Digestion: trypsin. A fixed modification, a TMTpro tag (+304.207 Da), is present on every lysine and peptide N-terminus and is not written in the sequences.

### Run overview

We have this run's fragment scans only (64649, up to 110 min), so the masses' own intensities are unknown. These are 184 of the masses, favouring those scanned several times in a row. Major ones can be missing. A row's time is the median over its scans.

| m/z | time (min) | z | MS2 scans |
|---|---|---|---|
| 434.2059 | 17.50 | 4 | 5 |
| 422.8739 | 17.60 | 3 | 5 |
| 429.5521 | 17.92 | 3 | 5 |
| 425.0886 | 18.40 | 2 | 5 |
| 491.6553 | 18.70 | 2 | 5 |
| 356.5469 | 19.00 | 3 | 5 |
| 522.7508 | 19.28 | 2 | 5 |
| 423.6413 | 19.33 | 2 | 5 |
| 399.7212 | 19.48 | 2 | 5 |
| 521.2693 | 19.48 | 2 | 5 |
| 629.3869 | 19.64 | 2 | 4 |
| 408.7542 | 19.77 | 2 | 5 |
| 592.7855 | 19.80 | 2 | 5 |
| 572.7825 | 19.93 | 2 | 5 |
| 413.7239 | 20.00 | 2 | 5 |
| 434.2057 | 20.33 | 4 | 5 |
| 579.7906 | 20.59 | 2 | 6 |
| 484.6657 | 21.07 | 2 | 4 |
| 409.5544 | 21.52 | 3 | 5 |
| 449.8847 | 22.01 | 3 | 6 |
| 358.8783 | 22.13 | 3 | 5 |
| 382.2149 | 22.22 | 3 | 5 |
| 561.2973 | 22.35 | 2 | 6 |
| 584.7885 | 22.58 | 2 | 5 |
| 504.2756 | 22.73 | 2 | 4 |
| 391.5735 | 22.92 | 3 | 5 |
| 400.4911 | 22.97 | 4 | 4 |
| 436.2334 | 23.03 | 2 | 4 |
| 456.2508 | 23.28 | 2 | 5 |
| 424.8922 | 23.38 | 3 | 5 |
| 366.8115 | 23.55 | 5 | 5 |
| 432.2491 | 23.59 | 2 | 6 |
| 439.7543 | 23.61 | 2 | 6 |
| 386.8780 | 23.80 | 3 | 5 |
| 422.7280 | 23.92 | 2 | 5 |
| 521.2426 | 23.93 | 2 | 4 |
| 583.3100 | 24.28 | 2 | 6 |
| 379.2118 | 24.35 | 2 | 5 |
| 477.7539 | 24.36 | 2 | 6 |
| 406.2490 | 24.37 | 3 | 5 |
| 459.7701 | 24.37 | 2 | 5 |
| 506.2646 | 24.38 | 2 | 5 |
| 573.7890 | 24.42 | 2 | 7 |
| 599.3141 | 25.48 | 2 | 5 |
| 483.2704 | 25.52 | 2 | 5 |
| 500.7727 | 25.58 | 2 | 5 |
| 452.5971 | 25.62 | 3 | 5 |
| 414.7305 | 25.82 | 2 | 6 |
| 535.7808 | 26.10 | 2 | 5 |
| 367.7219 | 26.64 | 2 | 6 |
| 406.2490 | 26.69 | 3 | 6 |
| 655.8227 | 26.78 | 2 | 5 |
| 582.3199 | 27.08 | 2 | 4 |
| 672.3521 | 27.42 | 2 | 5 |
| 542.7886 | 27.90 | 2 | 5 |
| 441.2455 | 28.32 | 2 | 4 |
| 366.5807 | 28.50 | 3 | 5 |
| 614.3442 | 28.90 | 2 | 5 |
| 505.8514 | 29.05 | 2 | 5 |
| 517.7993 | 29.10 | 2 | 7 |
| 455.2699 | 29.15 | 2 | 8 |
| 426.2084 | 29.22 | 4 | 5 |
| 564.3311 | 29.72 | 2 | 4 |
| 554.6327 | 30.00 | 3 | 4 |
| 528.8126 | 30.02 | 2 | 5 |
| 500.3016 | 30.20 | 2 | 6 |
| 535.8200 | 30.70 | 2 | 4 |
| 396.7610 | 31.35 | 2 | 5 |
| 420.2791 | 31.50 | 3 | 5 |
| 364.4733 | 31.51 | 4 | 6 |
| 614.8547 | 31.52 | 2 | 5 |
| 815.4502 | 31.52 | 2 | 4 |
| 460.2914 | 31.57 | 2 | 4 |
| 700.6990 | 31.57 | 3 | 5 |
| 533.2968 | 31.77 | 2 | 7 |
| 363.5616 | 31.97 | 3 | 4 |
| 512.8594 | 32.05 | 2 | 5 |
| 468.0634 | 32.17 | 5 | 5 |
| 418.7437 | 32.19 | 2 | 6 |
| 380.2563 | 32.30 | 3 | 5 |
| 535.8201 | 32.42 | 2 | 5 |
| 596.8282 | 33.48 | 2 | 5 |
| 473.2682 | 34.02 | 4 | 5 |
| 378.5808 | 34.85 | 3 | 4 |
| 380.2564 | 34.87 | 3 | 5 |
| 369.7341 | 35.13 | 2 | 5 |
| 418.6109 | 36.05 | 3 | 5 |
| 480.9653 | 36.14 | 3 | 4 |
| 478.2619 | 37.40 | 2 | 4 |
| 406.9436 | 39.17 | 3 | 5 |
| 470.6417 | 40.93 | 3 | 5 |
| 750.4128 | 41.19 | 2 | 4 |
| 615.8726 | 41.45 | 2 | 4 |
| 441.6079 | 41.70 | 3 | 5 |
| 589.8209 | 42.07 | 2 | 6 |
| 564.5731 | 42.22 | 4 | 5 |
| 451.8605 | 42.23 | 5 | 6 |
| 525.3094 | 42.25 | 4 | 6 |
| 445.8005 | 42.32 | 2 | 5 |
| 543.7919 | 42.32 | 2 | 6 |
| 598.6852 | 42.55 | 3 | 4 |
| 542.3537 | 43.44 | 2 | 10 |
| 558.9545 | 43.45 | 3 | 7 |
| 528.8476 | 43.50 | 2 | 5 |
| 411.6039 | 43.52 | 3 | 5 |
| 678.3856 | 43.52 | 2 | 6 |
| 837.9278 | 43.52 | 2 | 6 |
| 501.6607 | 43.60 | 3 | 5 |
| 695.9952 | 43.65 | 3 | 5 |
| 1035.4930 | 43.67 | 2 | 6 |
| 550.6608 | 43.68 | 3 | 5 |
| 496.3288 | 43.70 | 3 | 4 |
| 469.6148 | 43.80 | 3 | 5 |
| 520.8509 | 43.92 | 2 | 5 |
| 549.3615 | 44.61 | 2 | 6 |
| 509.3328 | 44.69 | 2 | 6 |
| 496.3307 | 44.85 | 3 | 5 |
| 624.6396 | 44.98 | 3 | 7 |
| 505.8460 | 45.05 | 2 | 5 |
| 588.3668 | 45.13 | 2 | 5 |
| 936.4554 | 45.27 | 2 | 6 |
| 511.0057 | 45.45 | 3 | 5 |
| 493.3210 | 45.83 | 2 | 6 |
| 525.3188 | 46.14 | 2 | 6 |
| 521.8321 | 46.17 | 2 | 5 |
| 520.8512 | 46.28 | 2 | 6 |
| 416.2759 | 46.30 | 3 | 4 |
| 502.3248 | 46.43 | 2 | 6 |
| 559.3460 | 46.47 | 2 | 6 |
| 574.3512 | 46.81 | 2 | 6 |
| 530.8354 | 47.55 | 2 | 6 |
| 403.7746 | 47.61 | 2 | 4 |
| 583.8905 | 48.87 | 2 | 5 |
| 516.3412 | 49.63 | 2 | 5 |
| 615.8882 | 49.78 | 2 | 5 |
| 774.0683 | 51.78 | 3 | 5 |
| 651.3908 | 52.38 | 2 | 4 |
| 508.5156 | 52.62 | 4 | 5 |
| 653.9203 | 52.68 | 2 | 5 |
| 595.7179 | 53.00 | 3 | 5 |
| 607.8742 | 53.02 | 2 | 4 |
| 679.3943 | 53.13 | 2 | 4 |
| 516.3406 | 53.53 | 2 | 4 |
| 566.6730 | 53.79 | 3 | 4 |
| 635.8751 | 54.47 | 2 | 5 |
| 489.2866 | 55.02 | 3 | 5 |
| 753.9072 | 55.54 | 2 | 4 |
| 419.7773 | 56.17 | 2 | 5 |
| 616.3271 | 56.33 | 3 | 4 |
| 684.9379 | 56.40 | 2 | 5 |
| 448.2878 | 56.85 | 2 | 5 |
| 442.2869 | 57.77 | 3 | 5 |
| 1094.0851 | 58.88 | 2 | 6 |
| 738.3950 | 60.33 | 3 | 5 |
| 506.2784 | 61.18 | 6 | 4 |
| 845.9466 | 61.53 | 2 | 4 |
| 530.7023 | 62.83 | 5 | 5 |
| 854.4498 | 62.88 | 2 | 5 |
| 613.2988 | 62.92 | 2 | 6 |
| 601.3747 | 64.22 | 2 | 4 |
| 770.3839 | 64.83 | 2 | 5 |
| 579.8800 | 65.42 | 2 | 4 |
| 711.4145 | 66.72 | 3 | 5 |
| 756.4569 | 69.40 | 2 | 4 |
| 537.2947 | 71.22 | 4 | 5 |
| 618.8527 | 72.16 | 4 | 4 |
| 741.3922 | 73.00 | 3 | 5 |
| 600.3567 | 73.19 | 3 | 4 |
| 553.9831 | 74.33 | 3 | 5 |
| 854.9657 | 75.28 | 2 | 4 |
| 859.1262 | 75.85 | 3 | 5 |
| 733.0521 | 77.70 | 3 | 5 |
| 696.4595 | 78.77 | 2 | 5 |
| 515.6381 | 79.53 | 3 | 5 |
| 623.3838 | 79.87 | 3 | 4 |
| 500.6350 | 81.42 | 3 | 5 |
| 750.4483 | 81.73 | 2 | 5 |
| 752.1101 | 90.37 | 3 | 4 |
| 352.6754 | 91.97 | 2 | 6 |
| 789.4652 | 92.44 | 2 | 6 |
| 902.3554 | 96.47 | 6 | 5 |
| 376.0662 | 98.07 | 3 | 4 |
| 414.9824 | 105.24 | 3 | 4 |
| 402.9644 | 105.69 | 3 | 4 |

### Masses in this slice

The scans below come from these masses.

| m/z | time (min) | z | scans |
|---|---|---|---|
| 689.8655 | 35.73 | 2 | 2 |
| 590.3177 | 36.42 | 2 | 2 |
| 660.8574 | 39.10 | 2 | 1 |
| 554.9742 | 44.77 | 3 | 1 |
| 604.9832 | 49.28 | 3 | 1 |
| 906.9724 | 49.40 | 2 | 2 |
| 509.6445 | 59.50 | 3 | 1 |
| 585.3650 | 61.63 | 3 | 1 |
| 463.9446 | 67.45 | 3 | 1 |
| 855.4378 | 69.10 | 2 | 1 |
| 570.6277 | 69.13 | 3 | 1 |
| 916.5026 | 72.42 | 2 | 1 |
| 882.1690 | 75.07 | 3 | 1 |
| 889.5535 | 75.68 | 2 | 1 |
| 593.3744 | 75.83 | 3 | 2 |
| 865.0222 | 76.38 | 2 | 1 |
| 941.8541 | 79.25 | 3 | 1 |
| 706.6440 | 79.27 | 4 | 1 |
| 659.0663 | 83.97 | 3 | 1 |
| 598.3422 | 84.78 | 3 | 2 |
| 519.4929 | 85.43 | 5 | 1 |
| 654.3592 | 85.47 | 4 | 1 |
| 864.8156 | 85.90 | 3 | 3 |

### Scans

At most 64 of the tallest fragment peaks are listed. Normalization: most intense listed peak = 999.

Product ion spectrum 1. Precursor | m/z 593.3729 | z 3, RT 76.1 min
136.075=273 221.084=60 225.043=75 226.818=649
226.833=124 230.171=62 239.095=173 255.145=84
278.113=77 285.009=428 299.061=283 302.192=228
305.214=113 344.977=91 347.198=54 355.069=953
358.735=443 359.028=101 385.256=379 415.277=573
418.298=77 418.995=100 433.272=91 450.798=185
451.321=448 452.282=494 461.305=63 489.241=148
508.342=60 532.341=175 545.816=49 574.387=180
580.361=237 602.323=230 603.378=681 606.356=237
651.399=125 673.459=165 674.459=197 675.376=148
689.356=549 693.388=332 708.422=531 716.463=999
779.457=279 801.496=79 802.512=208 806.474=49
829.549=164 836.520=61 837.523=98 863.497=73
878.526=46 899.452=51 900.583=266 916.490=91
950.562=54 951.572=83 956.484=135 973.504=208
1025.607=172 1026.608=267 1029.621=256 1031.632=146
Match: QVAILAVAGAEK
Confidence in the match: 99%
Assignments:
136.075=273 [?] 221.084=60 [?] 225.043=75 [?] 226.818=649 [?]
226.833=124 [?] 230.171=62 [?] 239.095=173 [?] 255.145=84 [?]
278.113=77 [?] 285.009=428 [?] 299.061=283 [?] 302.192=228 [?]
305.214=113 [whole tag] 344.977=91 [?] 347.198=54 [?] 355.069=953 [?]
358.735=443 [?] 359.028=101 [?] 385.256=379 [?] 415.277=573 [?]
418.298=77 [?] 418.995=100 [?] 433.272=91 [b1+] 450.798=185 [?]
451.321=448 [y1+] 452.282=494 [?] 461.305=63 [?] 489.241=148 [?]
508.342=60 [?] 532.341=175 [b2+] 545.816=49 [?] 574.387=180 [?]
580.361=237 [y2+] 602.323=230 [?] 603.378=681 [b3+] 606.356=237 [?]
651.399=125 [y3+] 673.459=165 [?] 674.459=197 [?] 675.376=148 [?]
689.356=549 [?] 693.388=332 [?] 708.422=531 [y4+] 716.463=999 [b4+]
779.457=279 [y5+] 801.496=79 [?] 802.512=208 [?] 806.474=49 [?]
829.549=164 [b5+] 836.520=61 [?] 837.523=98 [?] 863.497=73 [?]
878.526=46 [y6+] 899.452=51 [?] 900.583=266 [b6+] 916.490=91 [?]
950.562=54 [?] 951.572=83 [?] 956.484=135 [?] 973.504=208 [?]
1025.607=172 [?] 1026.608=267 [?] 1029.621=256 [?] 1031.632=146 [?]
Probably co-isolated: FPGSLGNLSINAER (3+), giving y4+ 489.241, y5+ 602.323, b3+ 606.356, y6+ 689.356, b4+ 693.388, b5+ 806.474, b6+ 863.497, y8+ 916.490, y9+ 973.504

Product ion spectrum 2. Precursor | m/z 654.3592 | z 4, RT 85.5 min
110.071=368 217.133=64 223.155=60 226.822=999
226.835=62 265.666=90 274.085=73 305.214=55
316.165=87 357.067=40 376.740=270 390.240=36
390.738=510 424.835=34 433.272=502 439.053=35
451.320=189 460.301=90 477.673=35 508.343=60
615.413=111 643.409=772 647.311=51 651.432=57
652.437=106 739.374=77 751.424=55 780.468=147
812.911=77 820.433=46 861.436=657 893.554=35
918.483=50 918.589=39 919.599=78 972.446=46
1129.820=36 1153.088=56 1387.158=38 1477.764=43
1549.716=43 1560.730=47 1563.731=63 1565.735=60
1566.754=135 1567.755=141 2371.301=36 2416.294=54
Match: QPLHIPFAIELYDNEGK plus a sodium ion in place of a proton (+21.982 Da), site not determined
Confidence in the match: 90%
Assignments:
110.071=368 [Imm-H] 217.133=64 [?] 223.155=60 [?] 226.822=999 [?]
226.835=62 [?] 265.666=90 [?] 274.085=73 [?] 305.214=55 [whole tag]
316.165=87 [internal PFA] 357.067=40 [?] 376.740=270 [?] 390.240=36 [?]
390.738=510 [b4++] 424.835=34 [?] 433.272=502 [b1+] 439.053=35 [?]
451.320=189 [y1+] 460.301=90 [?] 477.673=35 [?] 508.343=60 [y2+]
615.413=111 [a3+] 643.409=772 [b3+] 647.311=51 [y8++] 651.432=57 [?]
652.437=106 [?] 739.374=77 [y10++] 751.424=55 [y4+] 780.468=147 [b4+]
812.911=77 [y11++] 820.433=46 [?] 861.436=657 [y12++] 893.554=35 [b5+]
918.483=50 [?] 918.589=39 [?] 919.599=78 [?] 972.446=46 [?]
1129.820=36 [?] 1153.088=56 [?] 1387.158=38 [?] 1477.764=43 [?]
1549.716=43 [?] 1560.730=47 [?] 1563.731=63 [?] 1565.735=60 [?]
1566.754=135 [?] 1567.755=141 [?] 2371.301=36 [?] 2416.294=54 [?]

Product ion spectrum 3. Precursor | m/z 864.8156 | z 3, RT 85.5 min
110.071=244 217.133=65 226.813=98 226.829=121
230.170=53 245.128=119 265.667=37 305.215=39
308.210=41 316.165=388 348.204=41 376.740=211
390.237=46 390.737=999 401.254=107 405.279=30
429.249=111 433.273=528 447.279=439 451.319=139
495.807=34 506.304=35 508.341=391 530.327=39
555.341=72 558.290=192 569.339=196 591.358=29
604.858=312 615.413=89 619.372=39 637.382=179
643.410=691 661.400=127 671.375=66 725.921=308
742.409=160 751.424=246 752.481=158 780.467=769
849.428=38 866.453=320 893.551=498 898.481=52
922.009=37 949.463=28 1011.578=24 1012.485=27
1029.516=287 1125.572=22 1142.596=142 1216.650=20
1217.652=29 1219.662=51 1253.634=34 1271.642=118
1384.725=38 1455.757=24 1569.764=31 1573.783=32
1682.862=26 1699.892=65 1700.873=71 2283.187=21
Against scan 2, the neutral mass is about 21.98 Da lighter. The peaks in common include that scan's b1+, b3+, b4+, b4++, b5+, y1+, y2+ and y4+.
Match: QPLHIPFAIELYDNEGK
Confidence in the match: 99%
Assignments:
110.071=244 [Imm-H] 217.133=65 [internal PF-CO] 226.813=98 [?] 226.829=121 [?]
230.170=53 [?] 245.128=119 [internal PF] 265.667=37 [?] 305.215=39 [whole tag]
308.210=41 [?] 316.165=388 [internal PFA] 348.204=41 [internal PLH] 376.740=211 [?]
390.237=46 [?] 390.737=999 [b4++] 401.254=107 [?] 405.279=30 [a1+]
429.249=111 [internal IPFA] 433.273=528 [b1+] 447.279=439 [b5++] 451.319=139 [y1+]
495.807=34 [b6++] 506.304=35 [?] 508.341=391 [y2+] 530.327=39 [b2+]
555.341=72 [?] 558.290=192 [internal PFAIE] 569.339=196 [b7++] 591.358=29 [?]
604.858=312 [b8++] 615.413=89 [a3+] 619.372=39 [y3-H2O+] 637.382=179 [y3+]
643.410=691 [b3+] 661.400=127 [b9++] 671.375=66 [internal PFAIEL] 725.921=308 [b10++]
742.409=160 [?] 751.424=246 [y4+] 752.481=158 [?] 780.467=769 [b4+]
849.428=38 [y5-NH3+] 866.453=320 [y5+] 893.551=498 [b5+] 898.481=52 [y13-NH3++]
922.009=37 [?] 949.463=28 [?] 1011.578=24 [?] 1012.485=27 [y6-NH3+]
1029.516=287 [y6+] 1125.572=22 [y7-NH3+] 1142.596=142 [y7+] 1216.650=20 [?]
1217.652=29 [?] 1219.662=51 [?] 1253.634=34 [y8-H2O+] 1271.642=118 [y8+]
1384.725=38 [y9+] 1455.757=24 [y10+] 1569.764=31 [?] 1573.783=32 [?]
1682.862=26 [y12-NH3+] 1699.892=65 [y12+] 1700.873=71 [?] 2283.187=21 [?]

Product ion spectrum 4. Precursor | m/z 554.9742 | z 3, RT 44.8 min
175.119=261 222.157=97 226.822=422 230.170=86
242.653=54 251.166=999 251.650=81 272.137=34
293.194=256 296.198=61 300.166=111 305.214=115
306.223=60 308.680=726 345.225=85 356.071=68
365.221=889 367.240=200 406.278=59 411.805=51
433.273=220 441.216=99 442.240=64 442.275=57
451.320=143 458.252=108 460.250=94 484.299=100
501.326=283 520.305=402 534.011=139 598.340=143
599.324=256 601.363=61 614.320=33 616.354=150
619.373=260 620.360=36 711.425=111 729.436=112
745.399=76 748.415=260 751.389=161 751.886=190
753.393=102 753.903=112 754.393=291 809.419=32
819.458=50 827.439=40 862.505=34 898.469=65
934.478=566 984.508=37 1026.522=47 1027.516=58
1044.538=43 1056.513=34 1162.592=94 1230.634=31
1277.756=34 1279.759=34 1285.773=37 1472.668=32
Match: QSVEADIN[Deamidated]GLRR
Confidence in the match: 99%
Assignments:
175.119=261 [y1+] 222.157=97 [?] 226.822=422 [?] 230.170=86 [?]
242.653=54 [y4-NH3++] 251.166=999 [y4++] 251.650=81 [?] 272.137=34 [?]
293.194=256 [?] 296.198=61 [?] 300.166=111 [y5-NH3++] 305.214=115 [whole tag]
306.223=60 [?] 308.680=726 [y5++] 345.225=85 [?] 356.071=68 [?]
365.221=889 [y6++] 367.240=200 [?] 406.278=59 [?] 411.805=51 [?]
433.273=220 [b1+] 441.216=99 [?] 442.240=64 [internal N[Deamidated]GLR] 442.275=57 [?]
451.320=143 [?] 458.252=108 [y8++] 460.250=94 [?] 484.299=100 [y4-NH3+]
501.326=283 [y4+] 520.305=402 [b2+] 534.011=139 [?] 598.340=143 [?]
599.324=256 [y5-NH3+] 601.363=61 [b3-H2O+] 614.320=33 [?] 616.354=150 [y5+]
619.373=260 [b3+] 620.360=36 [?] 711.425=111 [?] 729.436=112 [y6+]
745.399=76 [?] 748.415=260 [b4+] 751.389=161 [?] 751.886=190 [?]
753.393=102 [?] 753.903=112 [?] 754.393=291 [?] 809.419=32 [?]
819.458=50 [b5+] 827.439=40 [y7-NH3+] 862.505=34 [?] 898.469=65 [y8-NH3+]
934.478=566 [b6+] 984.508=37 [?] 1026.522=47 [?] 1027.516=58 [y9-NH3+]
1044.538=43 [y9+] 1056.513=34 [?] 1162.592=94 [b8+] 1230.634=31 [y11+]
1277.756=34 [?] 1279.759=34 [?] 1285.773=37 [?] 1472.668=32 [?]

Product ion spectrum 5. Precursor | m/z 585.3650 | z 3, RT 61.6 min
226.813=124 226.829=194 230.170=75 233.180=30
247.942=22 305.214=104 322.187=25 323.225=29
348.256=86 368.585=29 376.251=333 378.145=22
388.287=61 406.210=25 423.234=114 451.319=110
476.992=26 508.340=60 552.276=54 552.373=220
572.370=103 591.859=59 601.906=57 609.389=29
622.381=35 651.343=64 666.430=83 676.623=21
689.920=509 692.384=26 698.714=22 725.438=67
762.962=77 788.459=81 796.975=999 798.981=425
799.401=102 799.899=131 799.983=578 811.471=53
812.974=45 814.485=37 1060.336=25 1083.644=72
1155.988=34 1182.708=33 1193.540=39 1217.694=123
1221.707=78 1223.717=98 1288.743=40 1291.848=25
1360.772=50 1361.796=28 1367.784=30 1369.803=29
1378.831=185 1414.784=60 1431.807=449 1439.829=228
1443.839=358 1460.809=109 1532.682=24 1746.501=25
Match: APVVKVETFR
Confidence in the match: 99%
Assignments:
226.813=124 [?] 226.829=194 [?] 230.170=75 [?] 233.180=30 [?]
247.942=22 [?] 305.214=104 [whole tag] 322.187=25 [y2+] 323.225=29 [?]
348.256=86 [a1+] 368.585=29 [?] 376.251=333 [b1+] 378.145=22 [?]
388.287=61 [?] 406.210=25 [y3-NH3+] 423.234=114 [y3+] 451.319=110 [?]
476.992=26 [?] 508.340=60 [?] 552.276=54 [y4+] 552.373=220 [b5++]
572.370=103 [b3+] 591.859=59 [y7++] 601.906=57 [b6++] 609.389=29 [?]
622.381=35 [?] 651.343=64 [y5+] 666.430=83 [b7++] 676.623=21 [?]
689.920=509 [y9++] 692.384=26 [?] 698.714=22 [?] 725.438=67 [?]
762.962=77 [?] 788.459=81 [?] 796.975=999 [?] 798.981=425 [?]
799.401=102 [?] 799.899=131 [?] 799.983=578 [?] 811.471=53 [?]
812.974=45 [?] 814.485=37 [?] 1060.336=25 [?] 1083.644=72 [y6+]
1155.988=34 [?] 1182.708=33 [y7+] 1193.540=39 [?] 1217.694=123 [?]
1221.707=78 [?] 1223.717=98 [?] 1288.743=40 [?] 1291.848=25 [?]
1360.772=50 [?] 1361.796=28 [y9-NH3+] 1367.784=30 [?] 1369.803=29 [?]
1378.831=185 [y9+] 1414.784=60 [?] 1431.807=449 [?] 1439.829=228 [?]
1443.839=358 [?] 1460.809=109 [?] 1532.682=24 [?] 1746.501=25 [?]

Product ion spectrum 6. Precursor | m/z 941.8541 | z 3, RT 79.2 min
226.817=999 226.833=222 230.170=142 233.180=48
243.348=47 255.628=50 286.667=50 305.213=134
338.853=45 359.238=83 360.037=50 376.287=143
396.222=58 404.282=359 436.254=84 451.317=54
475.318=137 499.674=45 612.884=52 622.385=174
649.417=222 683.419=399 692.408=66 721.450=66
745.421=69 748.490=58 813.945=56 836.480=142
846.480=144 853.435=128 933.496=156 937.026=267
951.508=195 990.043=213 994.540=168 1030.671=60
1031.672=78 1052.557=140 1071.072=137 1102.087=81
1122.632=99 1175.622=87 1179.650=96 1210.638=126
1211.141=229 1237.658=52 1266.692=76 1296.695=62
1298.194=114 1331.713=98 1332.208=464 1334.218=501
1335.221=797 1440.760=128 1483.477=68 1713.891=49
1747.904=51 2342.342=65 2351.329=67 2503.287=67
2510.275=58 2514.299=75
Match: VAFVDDKSSSGYLYPQVALR
Confidence in the match: 99%
Assignments:
226.817=999 [?] 226.833=222 [?] 230.170=142 [?] 233.180=48 [?]
243.348=47 [?] 255.628=50 [?] 286.667=50 [?] 305.213=134 [whole tag]
338.853=45 [?] 359.238=83 [y3+] 360.037=50 [?] 376.287=143 [a1+]
396.222=58 [internal PQVA] 404.282=359 [b1+] 436.254=84 [?] 451.317=54 [?]
475.318=137 [b2+] 499.674=45 [?] 612.884=52 [?] 622.385=174 [b3+]
649.417=222 [?] 683.419=399 [y6+] 692.408=66 [b7++] 721.450=66 [b4+]
745.421=69 [?] 748.490=58 [?] 813.945=56 [b10-H2O++] 836.480=142 [b5+]
846.480=144 [y7+] 853.435=128 [?] 933.496=156 [b6-H2O+] 937.026=267 [y14++]
951.508=195 [b6+] 990.043=213 [?] 994.540=168 [y15++] 1030.671=60 [?]
1031.672=78 [?] 1052.557=140 [?] 1071.072=137 [b14++] 1102.087=81 [?]
1122.632=99 [y9+] 1175.622=87 [?] 1179.650=96 [y10+] 1210.638=126 [y19++]
1211.141=229 [y19++ iso1] 1237.658=52 [?] 1266.692=76 [?] 1296.695=62 [?]
1298.194=114 [?] 1331.713=98 [?] 1332.208=464 [?] 1334.218=501 [?]
1335.221=797 [?] 1440.760=128 [?] 1483.477=68 [?] 1713.891=49 [?]
1747.904=51 [?] 2342.342=65 [?] 2351.329=67 [?] 2503.287=67 [?]
2510.275=58 [?] 2514.299=75 [?]

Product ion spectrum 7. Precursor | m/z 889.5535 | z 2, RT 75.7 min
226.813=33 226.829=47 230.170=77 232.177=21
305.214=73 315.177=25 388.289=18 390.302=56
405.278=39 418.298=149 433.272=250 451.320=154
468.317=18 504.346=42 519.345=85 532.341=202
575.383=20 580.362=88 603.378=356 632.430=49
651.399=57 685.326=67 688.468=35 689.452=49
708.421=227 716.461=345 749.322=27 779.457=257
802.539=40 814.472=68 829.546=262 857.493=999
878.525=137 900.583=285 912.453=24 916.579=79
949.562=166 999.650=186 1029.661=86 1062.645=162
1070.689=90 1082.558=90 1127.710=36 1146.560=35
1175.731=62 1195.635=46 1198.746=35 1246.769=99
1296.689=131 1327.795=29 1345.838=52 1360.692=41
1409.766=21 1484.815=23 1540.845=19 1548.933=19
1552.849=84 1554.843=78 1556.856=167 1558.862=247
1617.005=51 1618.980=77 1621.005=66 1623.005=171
The same neutral mass as scan 1, in a different charge state and at about the same time. Shared peaks include that scan's b5+, b6+, y1+, y2+, y3+, y4+, y5+ and y6+.
Match: QVAILAVAGAEK
Confidence in the match: 99%
Assignments:
226.813=33 [?] 226.829=47 [?] 230.170=77 [?] 232.177=21 [?]
305.214=73 [whole tag] 315.177=25 [?] 388.289=18 [?] 390.302=56 [?]
405.278=39 [a1+] 418.298=149 [?] 433.272=250 [b1+] 451.320=154 [y1+]
468.317=18 [?] 504.346=42 [a2+] 519.345=85 [?] 532.341=202 [b2+]
575.383=20 [a3+] 580.362=88 [y2+] 603.378=356 [b3+] 632.430=49 [?]
651.399=57 [y3+] 685.326=67 [?] 688.468=35 [a4+] 689.452=49 [?]
708.421=227 [y4+] 716.461=345 [b4+] 749.322=27 [?] 779.457=257 [y5+]
802.539=40 [?] 814.472=68 [?] 829.546=262 [b5+] 857.493=999 [?]
878.525=137 [y6+] 900.583=285 [b6+] 912.453=24 [?] 916.579=79 [?]
949.562=166 [y7+] 999.650=186 [b7+] 1029.661=86 [?] 1062.645=162 [y8+]
1070.689=90 [b8+] 1082.558=90 [?] 1127.710=36 [b9+] 1146.560=35 [?]
1175.731=62 [y9+] 1195.635=46 [?] 1198.746=35 [b10+] 1246.769=99 [y10+]
1296.689=131 [?] 1327.795=29 [b11+] 1345.838=52 [y11+] 1360.692=41 [?]
1409.766=21 [?] 1484.815=23 [?] 1540.845=19 [?] 1548.933=19 [?]
1552.849=84 [?] 1554.843=78 [?] 1556.856=167 [?] 1558.862=247 [?]
1617.005=51 [?] 1618.980=77 [?] 1621.005=66 [?] 1623.005=171 [?]

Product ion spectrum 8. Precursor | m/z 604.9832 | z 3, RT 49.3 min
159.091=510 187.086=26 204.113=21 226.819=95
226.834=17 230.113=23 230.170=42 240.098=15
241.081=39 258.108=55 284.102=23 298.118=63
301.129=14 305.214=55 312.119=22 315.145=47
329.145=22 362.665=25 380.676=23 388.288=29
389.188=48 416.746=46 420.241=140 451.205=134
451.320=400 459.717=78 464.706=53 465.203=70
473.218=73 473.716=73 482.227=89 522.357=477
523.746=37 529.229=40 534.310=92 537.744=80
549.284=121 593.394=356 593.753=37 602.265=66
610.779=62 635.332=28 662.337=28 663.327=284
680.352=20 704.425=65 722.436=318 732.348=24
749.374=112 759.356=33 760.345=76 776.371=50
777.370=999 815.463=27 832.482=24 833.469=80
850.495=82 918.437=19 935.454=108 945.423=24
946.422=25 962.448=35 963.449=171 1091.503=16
Match: DENNWQEAAK
Confidence in the match: 99%
Assignments:
159.091=510 [Imm-W] 187.086=26 [?] 204.113=21 [?] 226.819=95 [?]
226.834=17 [?] 230.113=23 [internal QE-CO] 230.170=42 [?] 240.098=15 [internal QE-H2O]
241.081=39 [?] 258.108=55 [internal QE] 284.102=23 [?] 298.118=63 [?]
301.129=14 [internal NW] 305.214=55 [whole tag] 312.119=22 [?] 315.145=47 [internal WQ]
329.145=22 [internal QEA] 362.665=25 [?] 380.676=23 [?] 388.288=29 [?]
389.188=48 [?] 416.746=46 [y5-H2O++] 420.241=140 [b1+] 451.205=134 [?]
451.320=400 [y1+] 459.717=78 [?] 464.706=53 [?] 465.203=70 [?]
473.218=73 [?] 473.716=73 [?] 482.227=89 [?] 522.357=477 [y2+]
523.746=37 [?] 529.229=40 [?] 534.310=92 [?] 537.744=80 [?]
549.284=121 [b2+] 593.394=356 [y3+] 593.753=37 [?] 602.265=66 [?]
610.779=62 [?] 635.332=28 [a3+] 662.337=28 [?] 663.327=284 [b3+]
680.352=20 [?] 704.425=65 [y4-H2O+] 722.436=318 [y4+] 732.348=24 [?]
749.374=112 [a4+] 759.356=33 [b4-H2O+] 760.345=76 [b4-NH3+] 776.371=50 [?]
777.370=999 [b4+] 815.463=27 [?] 832.482=24 [y5-H2O+] 833.469=80 [y5-NH3+]
850.495=82 [y5+] 918.437=19 [?] 935.454=108 [a5+] 945.423=24 [?]
946.422=25 [b5-NH3+] 962.448=35 [?] 963.449=171 [b5+] 1091.503=16 [b6+]

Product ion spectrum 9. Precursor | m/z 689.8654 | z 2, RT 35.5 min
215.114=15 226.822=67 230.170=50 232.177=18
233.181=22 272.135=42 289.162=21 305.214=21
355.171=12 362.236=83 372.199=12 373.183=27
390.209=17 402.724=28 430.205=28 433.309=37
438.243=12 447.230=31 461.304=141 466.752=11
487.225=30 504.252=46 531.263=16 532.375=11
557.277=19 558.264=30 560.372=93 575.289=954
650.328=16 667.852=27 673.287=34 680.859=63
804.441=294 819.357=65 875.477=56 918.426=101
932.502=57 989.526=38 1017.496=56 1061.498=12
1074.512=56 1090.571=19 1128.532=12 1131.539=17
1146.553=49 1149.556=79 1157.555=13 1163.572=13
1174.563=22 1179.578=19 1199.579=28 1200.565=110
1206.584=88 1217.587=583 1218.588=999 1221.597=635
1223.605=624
Match: GVVEDAGGTGGR
Confidence in the match: 99%
Assignments:
215.114=15 [y2-NH3+] 226.822=67 [?] 230.170=50 [?] 232.177=18 [?]
233.181=22 [?] 272.135=42 [y3-NH3+] 289.162=21 [y3+] 305.214=21 [whole tag]
355.171=12 [?] 362.236=83 [b1+] 372.199=12 [y4-H2O+] 373.183=27 [y4-NH3+]
390.209=17 [y4+] 402.724=28 [?] 430.205=28 [y5-NH3+] 433.309=37 [a2+]
438.243=12 [?] 447.230=31 [y5+] 461.304=141 [b2+] 466.752=11 [?]
487.225=30 [y6-NH3+] 504.252=46 [y6+] 531.263=16 [?] 532.375=11 [a3+]
557.277=19 [y7-H2O+] 558.264=30 [y7-NH3+] 560.372=93 [b3+] 575.289=954 [y7+]
650.328=16 [?] 667.852=27 [?] 673.287=34 [y8-NH3+] 680.859=63 [parent-H2O++]
804.441=294 [b5+] 819.357=65 [y9+] 875.477=56 [b6+] 918.426=101 [y10+]
932.502=57 [b7+] 989.526=38 [b8+] 1017.496=56 [y11+] 1061.498=12 [?]
1074.512=56 [?] 1090.571=19 [b9+] 1128.532=12 [?] 1131.539=17 [?]
1146.553=49 [?] 1149.556=79 [?] 1157.555=13 [?] 1163.572=13 [?]
1174.563=22 [?] 1179.578=19 [?] 1199.579=28 [?] 1200.565=110 [?]
1206.584=88 [?] 1217.587=583 [?] 1218.588=999 [?] 1221.597=635 [?]
1223.605=624 [?]

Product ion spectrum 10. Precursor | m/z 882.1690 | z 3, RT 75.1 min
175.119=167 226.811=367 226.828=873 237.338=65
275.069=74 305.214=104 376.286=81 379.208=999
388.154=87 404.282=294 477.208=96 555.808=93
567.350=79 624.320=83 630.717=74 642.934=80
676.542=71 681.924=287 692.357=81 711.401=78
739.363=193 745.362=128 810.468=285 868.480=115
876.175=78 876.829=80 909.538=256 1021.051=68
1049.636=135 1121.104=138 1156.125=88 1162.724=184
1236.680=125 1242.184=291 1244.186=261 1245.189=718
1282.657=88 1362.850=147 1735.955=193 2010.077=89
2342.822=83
Match: VYSGVVNSGDTVLNSVKAAR
Confidence in the match: 90%
Assignments:
175.119=167 [y1+] 226.811=367 [?] 226.828=873 [?] 237.338=65 [?]
275.069=74 [?] 305.214=104 [whole tag] 376.286=81 [a1+] 379.208=999 [?]
388.154=87 [?] 404.282=294 [b1+] 477.208=96 [?] 555.808=93 [?]
567.350=79 [b2+] 624.320=83 [?] 630.717=74 [?] 642.934=80 [?]
676.542=71 [?] 681.924=287 [y10++] 692.357=81 [?] 711.401=78 [b4+]
739.363=193 [?] 745.362=128 [?] 810.468=285 [b5+] 868.480=115 [y14++]
876.175=78 [parent-H2O+++] 876.829=80 [?] 909.538=256 [b6+] 1021.051=68 [?]
1049.636=135 [y7+] 1121.104=138 [y19++] 1156.125=88 [?] 1162.724=184 [y8+]
1236.680=125 [?] 1242.184=291 [?] 1244.186=261 [?] 1245.189=718 [?]
1282.657=88 [b10+] 1362.850=147 [y10+] 1735.955=193 [y14+] 2010.077=89 [?]
2342.822=83 [?]

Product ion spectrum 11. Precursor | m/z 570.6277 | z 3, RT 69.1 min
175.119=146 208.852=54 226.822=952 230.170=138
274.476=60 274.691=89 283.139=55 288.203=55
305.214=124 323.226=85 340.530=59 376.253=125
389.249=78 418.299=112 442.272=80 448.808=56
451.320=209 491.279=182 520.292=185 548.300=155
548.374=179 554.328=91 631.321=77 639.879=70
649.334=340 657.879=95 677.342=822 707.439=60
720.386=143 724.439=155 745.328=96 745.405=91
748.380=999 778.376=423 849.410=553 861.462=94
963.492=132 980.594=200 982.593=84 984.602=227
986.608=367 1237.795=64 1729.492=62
Match: ADGEALAEEMTLR
Confidence in the match: 99%
Assignments:
175.119=146 [y1+] 208.852=54 [?] 226.822=952 [?] 230.170=138 [?]
274.476=60 [?] 274.691=89 [?] 283.139=55 [?] 288.203=55 [y2+]
305.214=124 [whole tag] 323.226=85 [?] 340.530=59 [?] 376.253=125 [b1+]
389.249=78 [y3+] 418.299=112 [?] 442.272=80 [?] 448.808=56 [?]
451.320=209 [?] 491.279=182 [b2+] 520.292=185 [y4+] 548.300=155 [b3+]
548.374=179 [?] 554.328=91 [?] 631.321=77 [y5-H2O+] 639.879=70 [?]
649.334=340 [y5+] 657.879=95 [?] 677.342=822 [b4+] 707.439=60 [?]
720.386=143 [a5+] 724.439=155 [?] 745.328=96 [?] 745.405=91 [?]
748.380=999 [b5+] 778.376=423 [y6+] 849.410=553 [y7+] 861.462=94 [b6+]
963.492=132 [?] 980.594=200 [?] 982.593=84 [?] 984.602=227 [?]
986.608=367 [?] 1237.795=64 [?] 1729.492=62 [?]

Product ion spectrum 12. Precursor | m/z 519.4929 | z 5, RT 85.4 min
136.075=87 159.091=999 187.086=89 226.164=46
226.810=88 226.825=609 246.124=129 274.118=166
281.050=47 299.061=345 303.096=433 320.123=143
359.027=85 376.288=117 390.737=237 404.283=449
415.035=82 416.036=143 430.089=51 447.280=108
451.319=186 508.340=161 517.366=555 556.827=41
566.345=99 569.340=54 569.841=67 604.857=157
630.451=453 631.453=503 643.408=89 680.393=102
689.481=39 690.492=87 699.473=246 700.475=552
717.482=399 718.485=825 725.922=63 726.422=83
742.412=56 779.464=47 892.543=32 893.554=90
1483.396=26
Match: QPLHIPFAIELYDNEGK at M+1
Confidence in the match: 90%
Assignments:
136.075=87 [Imm-Y] 159.091=999 [?] 187.086=89 [?] 226.164=46 [y1++]
226.810=88 [?] 226.825=609 [?] 246.124=129 [?] 274.118=166 [?]
281.050=47 [?] 299.061=345 [?] 303.096=433 [?] 320.123=143 [?]
359.027=85 [?] 376.288=117 [?] 390.737=237 [b4++] 404.283=449 [?]
415.035=82 [?] 416.036=143 [?] 430.089=51 [?] 447.280=108 [b5++]
451.319=186 [y1+] 508.340=161 [y2+] 517.366=555 [?] 556.827=41 [?]
566.345=99 [?] 569.340=54 [b7++] 569.841=67 [b7++ iso1] 604.857=157 [b8++]
630.451=453 [?] 631.453=503 [?] 643.408=89 [b3+] 680.393=102 [?]
689.481=39 [?] 690.492=87 [?] 699.473=246 [?] 700.475=552 [?]
717.482=399 [?] 718.485=825 [?] 725.922=63 [b10++] 726.422=83 [b10++ iso1]
742.412=56 [?] 779.464=47 [?] 892.543=32 [?] 893.554=90 [b5+]
1483.396=26 [?]

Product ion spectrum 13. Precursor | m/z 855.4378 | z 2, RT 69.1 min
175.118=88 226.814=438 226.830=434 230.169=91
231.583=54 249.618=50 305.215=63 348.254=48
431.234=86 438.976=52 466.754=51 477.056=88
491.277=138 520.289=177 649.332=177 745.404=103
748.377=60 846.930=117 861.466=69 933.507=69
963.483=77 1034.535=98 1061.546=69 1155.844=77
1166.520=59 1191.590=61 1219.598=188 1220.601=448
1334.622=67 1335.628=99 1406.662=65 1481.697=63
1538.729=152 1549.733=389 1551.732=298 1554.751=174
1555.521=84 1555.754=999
Same neutral mass as scan 11, at another charge and at about the same time. The peaks in common include scan 11's b2+, b5+, b6+, y1+, y4+ and y5+.
Match: ADGEALAEEMTLR
Confidence in the match: 99%
Assignments:
175.118=88 [y1+] 226.814=438 [?] 226.830=434 [?] 230.169=91 [?]
231.583=54 [?] 249.618=50 [?] 305.215=63 [whole tag] 348.254=48 [a1+]
431.234=86 [?] 438.976=52 [?] 466.754=51 [?] 477.056=88 [?]
491.277=138 [b2+] 520.289=177 [y4+] 649.332=177 [y5+] 745.404=103 [?]
748.377=60 [b5+] 846.930=117 [parent-NH3++] 861.466=69 [b6+] 933.507=69 [?]
963.483=77 [?] 1034.535=98 [?] 1061.546=69 [b8+] 1155.844=77 [?]
1166.520=59 [?] 1191.590=61 [?] 1219.598=188 [y11+] 1220.601=448 [?]
1334.622=67 [y12+] 1335.628=99 [y12+ iso1] 1406.662=65 [?] 1481.697=63 [?]
1538.729=152 [?] 1549.733=389 [?] 1551.732=298 [?] 1554.751=174 [?]
1555.521=84 [?] 1555.754=999 [?]

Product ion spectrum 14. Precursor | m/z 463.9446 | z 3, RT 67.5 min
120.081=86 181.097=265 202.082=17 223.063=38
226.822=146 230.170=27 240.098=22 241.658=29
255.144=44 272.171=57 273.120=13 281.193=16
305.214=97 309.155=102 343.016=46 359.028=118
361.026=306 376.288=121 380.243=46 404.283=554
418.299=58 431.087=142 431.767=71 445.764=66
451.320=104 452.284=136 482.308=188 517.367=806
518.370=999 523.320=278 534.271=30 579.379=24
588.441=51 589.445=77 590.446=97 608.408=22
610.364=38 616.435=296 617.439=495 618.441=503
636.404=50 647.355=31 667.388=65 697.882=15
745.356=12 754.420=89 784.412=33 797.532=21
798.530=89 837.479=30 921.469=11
Match: FAISGGAPIPR
Confidence in the match: 99%
Assignments:
120.081=86 [Imm-F] 181.097=265 [?] 202.082=17 [?] 223.063=38 [?]
226.822=146 [?] 230.170=27 [?] 240.098=22 [?] 241.658=29 [y4++]
255.144=44 [y2-NH3+] 272.171=57 [y2+] 273.120=13 [?] 281.193=16 [?]
305.214=97 [whole tag] 309.155=102 [?] 343.016=46 [?] 359.028=118 [?]
361.026=306 [?] 376.288=121 [?] 380.243=46 [?] 404.283=554 [?]
418.299=58 [?] 431.087=142 [?] 431.767=71 [?] 445.764=66 [?]
451.320=104 [?] 452.284=136 [b1+] 482.308=188 [y4+] 517.367=806 [?]
518.370=999 [?] 523.320=278 [b2+] 534.271=30 [?] 579.379=24 [?]
588.441=51 [?] 589.445=77 [?] 590.446=97 [?] 608.408=22 [a3+]
610.364=38 [y6+] 616.435=296 [?] 617.439=495 [?] 618.441=503 [?]
636.404=50 [b3+] 647.355=31 [?] 667.388=65 [y7+] 697.882=15 [?]
745.356=12 [?] 754.420=89 [y8+] 784.412=33 [?] 797.532=21 [?]
798.530=89 [?] 837.479=30 [b6+] 921.469=11 [?]

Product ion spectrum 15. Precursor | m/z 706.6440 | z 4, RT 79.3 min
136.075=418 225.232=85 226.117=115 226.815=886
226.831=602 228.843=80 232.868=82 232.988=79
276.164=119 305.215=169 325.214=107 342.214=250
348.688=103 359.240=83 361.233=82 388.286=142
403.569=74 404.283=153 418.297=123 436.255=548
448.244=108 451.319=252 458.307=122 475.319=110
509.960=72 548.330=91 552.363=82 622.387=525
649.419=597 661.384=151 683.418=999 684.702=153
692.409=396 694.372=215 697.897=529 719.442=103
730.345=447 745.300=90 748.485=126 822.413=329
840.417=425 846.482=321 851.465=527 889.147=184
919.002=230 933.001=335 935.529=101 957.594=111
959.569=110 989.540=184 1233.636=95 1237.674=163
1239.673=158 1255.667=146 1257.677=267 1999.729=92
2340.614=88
Same neutral mass as scan 6, in a different charge state and at about the same time. The peaks in common include scan 6's b1+, b2+, b3+, b7++, y3+, y6+ and y7+.
Match: VAFVDDKSSSGYLYPQVALR
Confidence in the match: 99%
Assignments:
136.075=418 [Imm-Y] 225.232=85 [?] 226.117=115 [?] 226.815=886 [?]
226.831=602 [?] 228.843=80 [?] 232.868=82 [?] 232.988=79 [?]
276.164=119 [?] 305.215=169 [whole tag] 325.214=107 [?] 342.214=250 [y6++]
348.688=103 [?] 359.240=83 [y3+] 361.233=82 [?] 388.286=142 [?]
403.569=74 [?] 404.283=153 [b1+] 418.297=123 [?] 436.255=548 [?]
448.244=108 [?] 451.319=252 [?] 458.307=122 [y4+] 475.319=110 [b2+]
509.960=72 [?] 548.330=91 [?] 552.363=82 [?] 622.387=525 [b3+]
649.419=597 [?] 661.384=151 [?] 683.418=999 [y6+] 684.702=153 [?]
692.409=396 [b7++] 694.372=215 [?] 697.897=529 [?] 719.442=103 [?]
730.345=447 [?] 745.300=90 [?] 748.485=126 [?] 822.413=329 [?]
840.417=425 [?] 846.482=321 [y7+] 851.465=527 [b11++] 889.147=184 [?]
919.002=230 [?] 933.001=335 [b12++] 935.529=101 [?] 957.594=111 [?]
959.569=110 [y8+] 989.540=184 [b13++] 1233.636=95 [?] 1237.674=163 [?]
1239.673=158 [?] 1255.667=146 [?] 1257.677=267 [?] 1999.729=92 [?]
2340.614=88 [?]

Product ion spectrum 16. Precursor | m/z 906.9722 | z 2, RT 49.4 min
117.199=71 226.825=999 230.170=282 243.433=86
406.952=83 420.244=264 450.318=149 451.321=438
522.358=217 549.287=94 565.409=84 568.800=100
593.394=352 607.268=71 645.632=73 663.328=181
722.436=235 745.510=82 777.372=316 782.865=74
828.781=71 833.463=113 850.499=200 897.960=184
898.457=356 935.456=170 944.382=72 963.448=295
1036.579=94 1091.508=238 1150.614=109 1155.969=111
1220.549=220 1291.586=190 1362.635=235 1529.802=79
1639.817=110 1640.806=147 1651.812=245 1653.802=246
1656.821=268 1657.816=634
The same neutral mass as scan 8, at another charge and at about the same time. Shared peaks include scan 8's b4+, b5+, b6+, y1+, y2+, y3+, y4+ and y5+.
Match: DENNWQEAAK
Confidence in the match: 99%
Assignments:
117.199=71 [?] 226.825=999 [?] 230.170=282 [?] 243.433=86 [?]
406.952=83 [?] 420.244=264 [b1+] 450.318=149 [?] 451.321=438 [y1+]
522.358=217 [y2+] 549.287=94 [b2+] 565.409=84 [?] 568.800=100 [?]
593.394=352 [y3+] 607.268=71 [?] 645.632=73 [?] 663.328=181 [b3+]
722.436=235 [y4+] 745.510=82 [?] 777.372=316 [b4+] 782.865=74 [?]
828.781=71 [?] 833.463=113 [y5-NH3+] 850.499=200 [y5+] 897.960=184 [parent-H2O++]
898.457=356 [parent-NH3++] 935.456=170 [a5+] 944.382=72 [?] 963.448=295 [b5+]
1036.579=94 [y6+] 1091.508=238 [b6+] 1150.614=109 [y7+] 1155.969=111 [?]
1220.549=220 [b7+] 1291.586=190 [b8+] 1362.635=235 [b9+] 1529.802=79 [?]
1639.817=110 [?] 1640.806=147 [?] 1651.812=245 [?] 1653.802=246 [?]
1656.821=268 [?] 1657.816=634 [?]

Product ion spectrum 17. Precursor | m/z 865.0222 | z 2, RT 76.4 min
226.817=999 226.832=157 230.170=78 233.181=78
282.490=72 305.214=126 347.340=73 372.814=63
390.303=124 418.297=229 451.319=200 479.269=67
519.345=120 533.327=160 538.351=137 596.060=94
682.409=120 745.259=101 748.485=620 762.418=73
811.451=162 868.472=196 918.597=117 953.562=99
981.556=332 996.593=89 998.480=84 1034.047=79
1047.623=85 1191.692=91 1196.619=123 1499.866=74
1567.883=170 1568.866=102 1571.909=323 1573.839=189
Match: LTYEGLPLSK
Confidence in the match: 99%
Assignments:
226.817=999 [?] 226.832=157 [?] 230.170=78 [?] 233.181=78 [?]
282.490=72 [?] 305.214=126 [whole tag] 347.340=73 [?] 372.814=63 [?]
390.303=124 [a1+] 418.297=229 [b1+] 451.319=200 [y1+] 479.269=67 [?]
519.345=120 [b2+] 533.327=160 [?] 538.351=137 [y2+] 596.060=94 [?]
682.409=120 [b3+] 745.259=101 [?] 748.485=620 [y4+] 762.418=73 [?]
811.451=162 [b4+] 868.472=196 [b5+] 918.597=117 [y6+] 953.562=99 [a6+]
981.556=332 [b6+] 996.593=89 [?] 998.480=84 [?] 1034.047=79 [?]
1047.623=85 [?] 1191.692=91 [b8+] 1196.619=123 [?] 1499.866=74 [?]
1567.883=170 [?] 1568.866=102 [?] 1571.909=323 [?] 1573.839=189 [?]

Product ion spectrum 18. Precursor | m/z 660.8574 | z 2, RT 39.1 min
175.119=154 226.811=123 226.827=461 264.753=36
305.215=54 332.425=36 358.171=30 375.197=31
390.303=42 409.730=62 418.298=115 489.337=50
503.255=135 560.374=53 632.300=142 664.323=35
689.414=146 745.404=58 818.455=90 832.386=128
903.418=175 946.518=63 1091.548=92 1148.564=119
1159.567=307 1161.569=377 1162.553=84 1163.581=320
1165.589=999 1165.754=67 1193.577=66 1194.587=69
Match: LAAEEQAQ[Deamidated]R
Confidence in the match: 98%
Assignments:
175.119=154 [y1+] 226.811=123 [?] 226.827=461 [?] 264.753=36 [?]
305.215=54 [whole tag] 332.425=36 [?] 358.171=30 [y3-NH3+] 375.197=31 [y3+]
390.303=42 [a1+] 409.730=62 [?] 418.298=115 [b1+] 489.337=50 [b2+]
503.255=135 [y4+] 560.374=53 [b3+] 632.300=142 [y5+] 664.323=35 [?]
689.414=146 [b4+] 745.404=58 [?] 818.455=90 [b5+] 832.386=128 [y7+]
903.418=175 [y8+] 946.518=63 [b6+] 1091.548=92 [?] 1148.564=119 [?]
1159.567=307 [?] 1161.569=377 [?] 1162.553=84 [?] 1163.581=320 [?]
1165.589=999 [?] 1165.754=67 [?] 1193.577=66 [?] 1194.587=69 [?]

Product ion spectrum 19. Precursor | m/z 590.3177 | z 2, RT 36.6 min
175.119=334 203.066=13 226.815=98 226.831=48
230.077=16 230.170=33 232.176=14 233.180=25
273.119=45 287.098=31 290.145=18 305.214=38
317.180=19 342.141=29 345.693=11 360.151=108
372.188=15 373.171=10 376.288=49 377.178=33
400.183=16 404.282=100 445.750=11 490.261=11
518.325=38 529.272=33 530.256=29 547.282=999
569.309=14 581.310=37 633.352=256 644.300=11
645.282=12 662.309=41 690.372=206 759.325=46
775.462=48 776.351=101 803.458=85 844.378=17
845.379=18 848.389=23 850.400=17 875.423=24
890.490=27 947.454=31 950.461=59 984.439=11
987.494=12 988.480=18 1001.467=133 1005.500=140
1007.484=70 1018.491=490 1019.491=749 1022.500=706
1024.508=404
Match: VNDGISDR
Confidence in the match: 99%
Assignments:
175.119=334 [y1+] 203.066=13 [internal SD] 226.815=98 [?] 226.831=48 [?]
230.077=16 [internal ND] 230.170=33 [?] 232.176=14 [?] 233.180=25 [?]
273.119=45 [y2-NH3+] 287.098=31 [internal NDG] 290.145=18 [y2+] 305.214=38 [whole tag]
317.180=19 [?] 342.141=29 [?] 345.693=11 [?] 360.151=108 [y3-NH3+]
372.188=15 [?] 373.171=10 [internal DGIS] 376.288=49 [a1+] 377.178=33 [y3+]
400.183=16 [internal NDGI] 404.282=100 [b1+] 445.750=11 [?] 490.261=11 [y4+]
518.325=38 [b2+] 529.272=33 [y5-H2O+] 530.256=29 [y5-NH3+] 547.282=999 [y5+]
569.309=14 [?] 581.310=37 [parent-H2O++] 633.352=256 [b3+] 644.300=11 [y6-H2O+]
645.282=12 [y6-NH3+] 662.309=41 [y6+] 690.372=206 [b4+] 759.325=46 [y7-NH3+]
775.462=48 [a5+] 776.351=101 [y7+] 803.458=85 [b5+] 844.378=17 [?]
845.379=18 [?] 848.389=23 [?] 850.400=17 [?] 875.423=24 [?]
890.490=27 [b6+] 947.454=31 [?] 950.461=59 [?] 984.439=11 [?]
987.494=12 [?] 988.480=18 [b7-NH3+] 1001.467=133 [?] 1005.500=140 [?]
1007.484=70 [?] 1018.491=490 [?] 1019.491=749 [?] 1022.500=706 [?]
1024.508=404 [?]

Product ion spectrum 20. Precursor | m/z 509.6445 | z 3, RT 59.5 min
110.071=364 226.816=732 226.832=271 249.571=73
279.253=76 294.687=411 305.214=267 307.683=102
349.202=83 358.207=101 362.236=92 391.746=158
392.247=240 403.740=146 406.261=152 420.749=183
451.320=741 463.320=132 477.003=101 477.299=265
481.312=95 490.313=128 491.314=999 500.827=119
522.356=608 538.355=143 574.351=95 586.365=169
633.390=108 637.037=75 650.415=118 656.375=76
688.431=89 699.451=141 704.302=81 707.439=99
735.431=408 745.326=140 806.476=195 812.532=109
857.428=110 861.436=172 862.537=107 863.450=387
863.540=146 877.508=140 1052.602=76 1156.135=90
Match: SVPFAAQAK
Confidence in the match: 99%
Assignments:
110.071=364 [?] 226.816=732 [?] 226.832=271 [?] 249.571=73 [?]
279.253=76 [?] 294.687=411 [?] 305.214=267 [whole tag] 307.683=102 [?]
349.202=83 [?] 358.207=101 [?] 362.236=92 [?] 391.746=158 [?]
392.247=240 [b1+] 403.740=146 [?] 406.261=152 [?] 420.749=183 [?]
451.320=741 [y1+] 463.320=132 [a2+] 477.003=101 [?] 477.299=265 [?]
481.312=95 [?] 490.313=128 [?] 491.314=999 [b2+] 500.827=119 [?]
522.356=608 [y2+] 538.355=143 [?] 574.351=95 [?] 586.365=169 [?]
633.390=108 [y3-NH3+] 637.037=75 [?] 650.415=118 [y3+] 656.375=76 [?]
688.431=89 [?] 699.451=141 [?] 704.302=81 [?] 707.439=99 [a4+]
735.431=408 [b4+] 745.326=140 [?] 806.476=195 [b5+] 812.532=109 [?]
857.428=110 [?] 861.436=172 [?] 862.537=107 [?] 863.450=387 [?]
863.540=146 [?] 877.508=140 [b6+] 1052.602=76 [?] 1156.135=90 [?]

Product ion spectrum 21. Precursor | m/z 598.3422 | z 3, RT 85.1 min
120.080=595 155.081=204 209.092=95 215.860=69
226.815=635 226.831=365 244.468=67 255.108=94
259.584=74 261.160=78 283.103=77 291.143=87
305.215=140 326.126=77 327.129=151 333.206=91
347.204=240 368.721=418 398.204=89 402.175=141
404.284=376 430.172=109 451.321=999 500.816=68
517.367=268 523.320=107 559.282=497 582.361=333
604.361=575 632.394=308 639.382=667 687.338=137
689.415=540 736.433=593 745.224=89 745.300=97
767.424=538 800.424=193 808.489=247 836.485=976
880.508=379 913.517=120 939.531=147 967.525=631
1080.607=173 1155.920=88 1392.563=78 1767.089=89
Match: LADYLLLQPDTAR
Confidence in the match: 98%
Assignments:
120.080=595 [?] 155.081=204 [?] 209.092=95 [?] 215.860=69 [?]
226.815=635 [?] 226.831=365 [?] 244.468=67 [?] 255.108=94 [?]
259.584=74 [?] 261.160=78 [?] 283.103=77 [?] 291.143=87 [?]
305.215=140 [whole tag] 326.126=77 [?] 327.129=151 [?] 333.206=91 [?]
347.204=240 [y3+] 368.721=418 [?] 398.204=89 [?] 402.175=141 [?]
404.284=376 [?] 430.172=109 [?] 451.321=999 [?] 500.816=68 [?]
517.367=268 [?] 523.320=107 [?] 559.282=497 [y5+] 582.361=333 [?]
604.361=575 [b3+] 632.394=308 [?] 639.382=667 [?] 687.338=137 [y6+]
689.415=540 [?] 736.433=593 [?] 745.224=89 [?] 745.300=97 [?]
767.424=538 [b4+] 800.424=193 [y7+] 808.489=247 [?] 836.485=976 [?]
880.508=379 [b5+] 913.517=120 [y8+] 939.531=147 [?] 967.525=631 [?]
1080.607=173 [?] 1155.920=88 [?] 1392.563=78 [?] 1767.089=89 [?]

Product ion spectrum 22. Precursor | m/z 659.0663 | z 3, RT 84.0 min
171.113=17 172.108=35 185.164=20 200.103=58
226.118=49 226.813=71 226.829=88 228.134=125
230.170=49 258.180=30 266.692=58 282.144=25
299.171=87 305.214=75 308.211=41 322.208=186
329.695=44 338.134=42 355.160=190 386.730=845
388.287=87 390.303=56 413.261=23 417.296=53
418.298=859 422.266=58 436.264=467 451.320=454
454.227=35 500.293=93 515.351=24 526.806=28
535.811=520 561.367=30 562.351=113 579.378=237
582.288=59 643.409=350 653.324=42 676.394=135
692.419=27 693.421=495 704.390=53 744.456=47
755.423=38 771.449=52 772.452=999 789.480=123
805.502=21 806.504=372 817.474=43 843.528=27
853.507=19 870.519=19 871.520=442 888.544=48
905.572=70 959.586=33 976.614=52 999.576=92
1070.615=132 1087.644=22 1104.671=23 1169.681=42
Match: LPQEVQAVLNQK
Confidence in the match: 99%
Assignments:
171.113=17 [internal AV] 172.108=35 [internal QA-CO] 185.164=20 [?] 200.103=58 [internal QA]
226.118=49 [internal PQ] 226.813=71 [?] 226.829=88 [?] 228.134=125 [internal VQ]
230.170=49 [?] 258.180=30 [?] 266.692=58 [?] 282.144=25 [?]
299.171=87 [internal VQA] 305.214=75 [whole tag] 308.211=41 [?] 322.208=186 [?]
329.695=44 [?] 338.134=42 [?] 355.160=190 [internal PQE] 386.730=845 [?]
388.287=87 [?] 390.303=56 [a1+] 413.261=23 [?] 417.296=53 [?]
418.298=859 [b1+] 422.266=58 [?] 436.264=467 [?] 451.320=454 [y1+]
454.227=35 [internal PQEV] 500.293=93 [?] 515.351=24 [b2+] 526.806=28 [?]
535.811=520 [?] 561.367=30 [y2-H2O+] 562.351=113 [y2-NH3+] 579.378=237 [y2+]
582.288=59 [internal PQEVQ] 643.409=350 [b3+] 653.324=42 [internal PQEVQA] 676.394=135 [y3-NH3+]
692.419=27 [?] 693.421=495 [y3+] 704.390=53 [?] 744.456=47 [a4+]
755.423=38 [b4-NH3+] 771.449=52 [?] 772.452=999 [b4+] 789.480=123 [y4-NH3+]
805.502=21 [?] 806.504=372 [y4+] 817.474=43 [?] 843.528=27 [a5+]
853.507=19 [b5-H2O+] 870.519=19 [?] 871.520=442 [b5+] 888.544=48 [y5-NH3+]
905.572=70 [y5+] 959.586=33 [y6-NH3+] 976.614=52 [y6+] 999.576=92 [b6+]
1070.615=132 [b7+] 1087.644=22 [y7-NH3+] 1104.671=23 [y7+] 1169.681=42 [b8+]

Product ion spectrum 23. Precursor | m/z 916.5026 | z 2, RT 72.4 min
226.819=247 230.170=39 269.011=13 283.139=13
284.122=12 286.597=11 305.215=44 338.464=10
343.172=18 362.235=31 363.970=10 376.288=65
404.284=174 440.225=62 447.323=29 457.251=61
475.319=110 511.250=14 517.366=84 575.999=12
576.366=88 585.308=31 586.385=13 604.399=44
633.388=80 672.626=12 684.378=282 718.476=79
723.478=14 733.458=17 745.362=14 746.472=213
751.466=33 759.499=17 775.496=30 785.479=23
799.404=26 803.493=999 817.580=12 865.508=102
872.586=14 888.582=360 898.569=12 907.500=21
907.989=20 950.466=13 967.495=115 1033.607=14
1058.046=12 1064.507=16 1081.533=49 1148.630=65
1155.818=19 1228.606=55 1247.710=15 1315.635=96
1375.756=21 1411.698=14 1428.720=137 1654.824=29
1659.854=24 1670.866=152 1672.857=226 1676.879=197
Match: VLSFNPADVQPNAR
Confidence in the match: 99%
Assignments:
226.819=247 [?] 230.170=39 [?] 269.011=13 [?] 283.139=13 [internal NPA]
284.122=12 [internal PAD] 286.597=11 [?] 305.215=44 [whole tag] 338.464=10 [?]
343.172=18 [y3-NH3+] 362.235=31 [?] 363.970=10 [?] 376.288=65 [a1+]
404.284=174 [b1+] 440.225=62 [y4-NH3+] 447.323=29 [?] 457.251=61 [y4+]
475.319=110 [?] 511.250=14 [internal PADVQ] 517.366=84 [b2+] 575.999=12 [?]
576.366=88 [?] 585.308=31 [y5+] 586.385=13 [b3-H2O+] 604.399=44 [b3+]
633.388=80 [?] 672.626=12 [?] 684.378=282 [y6+] 718.476=79 [?]
723.478=14 [?] 733.458=17 [b4-H2O+] 745.362=14 [?] 746.472=213 [?]
751.466=33 [b4+] 759.499=17 [?] 775.496=30 [?] 785.479=23 [?]
799.404=26 [y7+] 803.493=999 [?] 817.580=12 [?] 865.508=102 [b5+]
872.586=14 [?] 888.582=360 [?] 898.569=12 [?] 907.500=21 [parent-H2O++]
907.989=20 [parent-NH3++] 950.466=13 [y9-NH3+] 967.495=115 [y9+] 1033.607=14 [b7+]
1058.046=12 [?] 1064.507=16 [y10-NH3+] 1081.533=49 [y10+] 1148.630=65 [b8+]
1155.818=19 [?] 1228.606=55 [y11+] 1247.710=15 [?] 1315.635=96 [y12+]
1375.756=21 [b10+] 1411.698=14 [y13-NH3+] 1428.720=137 [y13+] 1654.824=29 [?]
1659.854=24 [?] 1670.866=152 [?] 1672.857=226 [?] 1676.879=197 [?]

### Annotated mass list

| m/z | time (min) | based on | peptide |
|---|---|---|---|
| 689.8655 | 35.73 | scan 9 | GVVEDAGGTGGR |
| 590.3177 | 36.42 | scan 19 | VNDGISDR |
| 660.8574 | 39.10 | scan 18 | LAAEEQAQ[Deamidated]R |
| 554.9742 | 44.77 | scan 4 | QSVEADIN[Deamidated]GLRR |
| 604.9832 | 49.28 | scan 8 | DENNWQEAAK |
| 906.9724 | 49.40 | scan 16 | DENNWQEAAK |
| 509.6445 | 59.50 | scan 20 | SVPFAAQAK |
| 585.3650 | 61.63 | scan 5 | APVVKVETFR |
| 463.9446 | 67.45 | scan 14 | FAISGGAPIPR |
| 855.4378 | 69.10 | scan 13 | ADGEALAEEMTLR |
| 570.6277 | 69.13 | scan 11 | ADGEALAEEMTLR |
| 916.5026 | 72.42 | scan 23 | VLSFNPADVQPNAR |
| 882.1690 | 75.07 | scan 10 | VYSGVVNSGDTVLNSVKAAR |
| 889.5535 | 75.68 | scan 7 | QVAILAVAGAEK |
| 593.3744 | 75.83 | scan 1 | QVAILAVAGAEK |
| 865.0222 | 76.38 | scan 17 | LTYEGLPLSK |
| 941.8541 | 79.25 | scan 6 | VAFVDDKSSSGYLYPQVALR |
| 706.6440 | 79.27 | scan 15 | VAFVDDKSSSGYLYPQVALR |
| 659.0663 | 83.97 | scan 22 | LPQEVQAVLNQK |
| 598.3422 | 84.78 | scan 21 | LADYLLLQPDTAR |
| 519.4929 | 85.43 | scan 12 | QPLHIPFAIELYDNEGK at M+1 |
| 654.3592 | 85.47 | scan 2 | QPLHIPFAIELYDNEGK + a sodium ion in place of a proton (+21.982 Da) (site open) |
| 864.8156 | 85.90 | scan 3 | QPLHIPFAIELYDNEGK |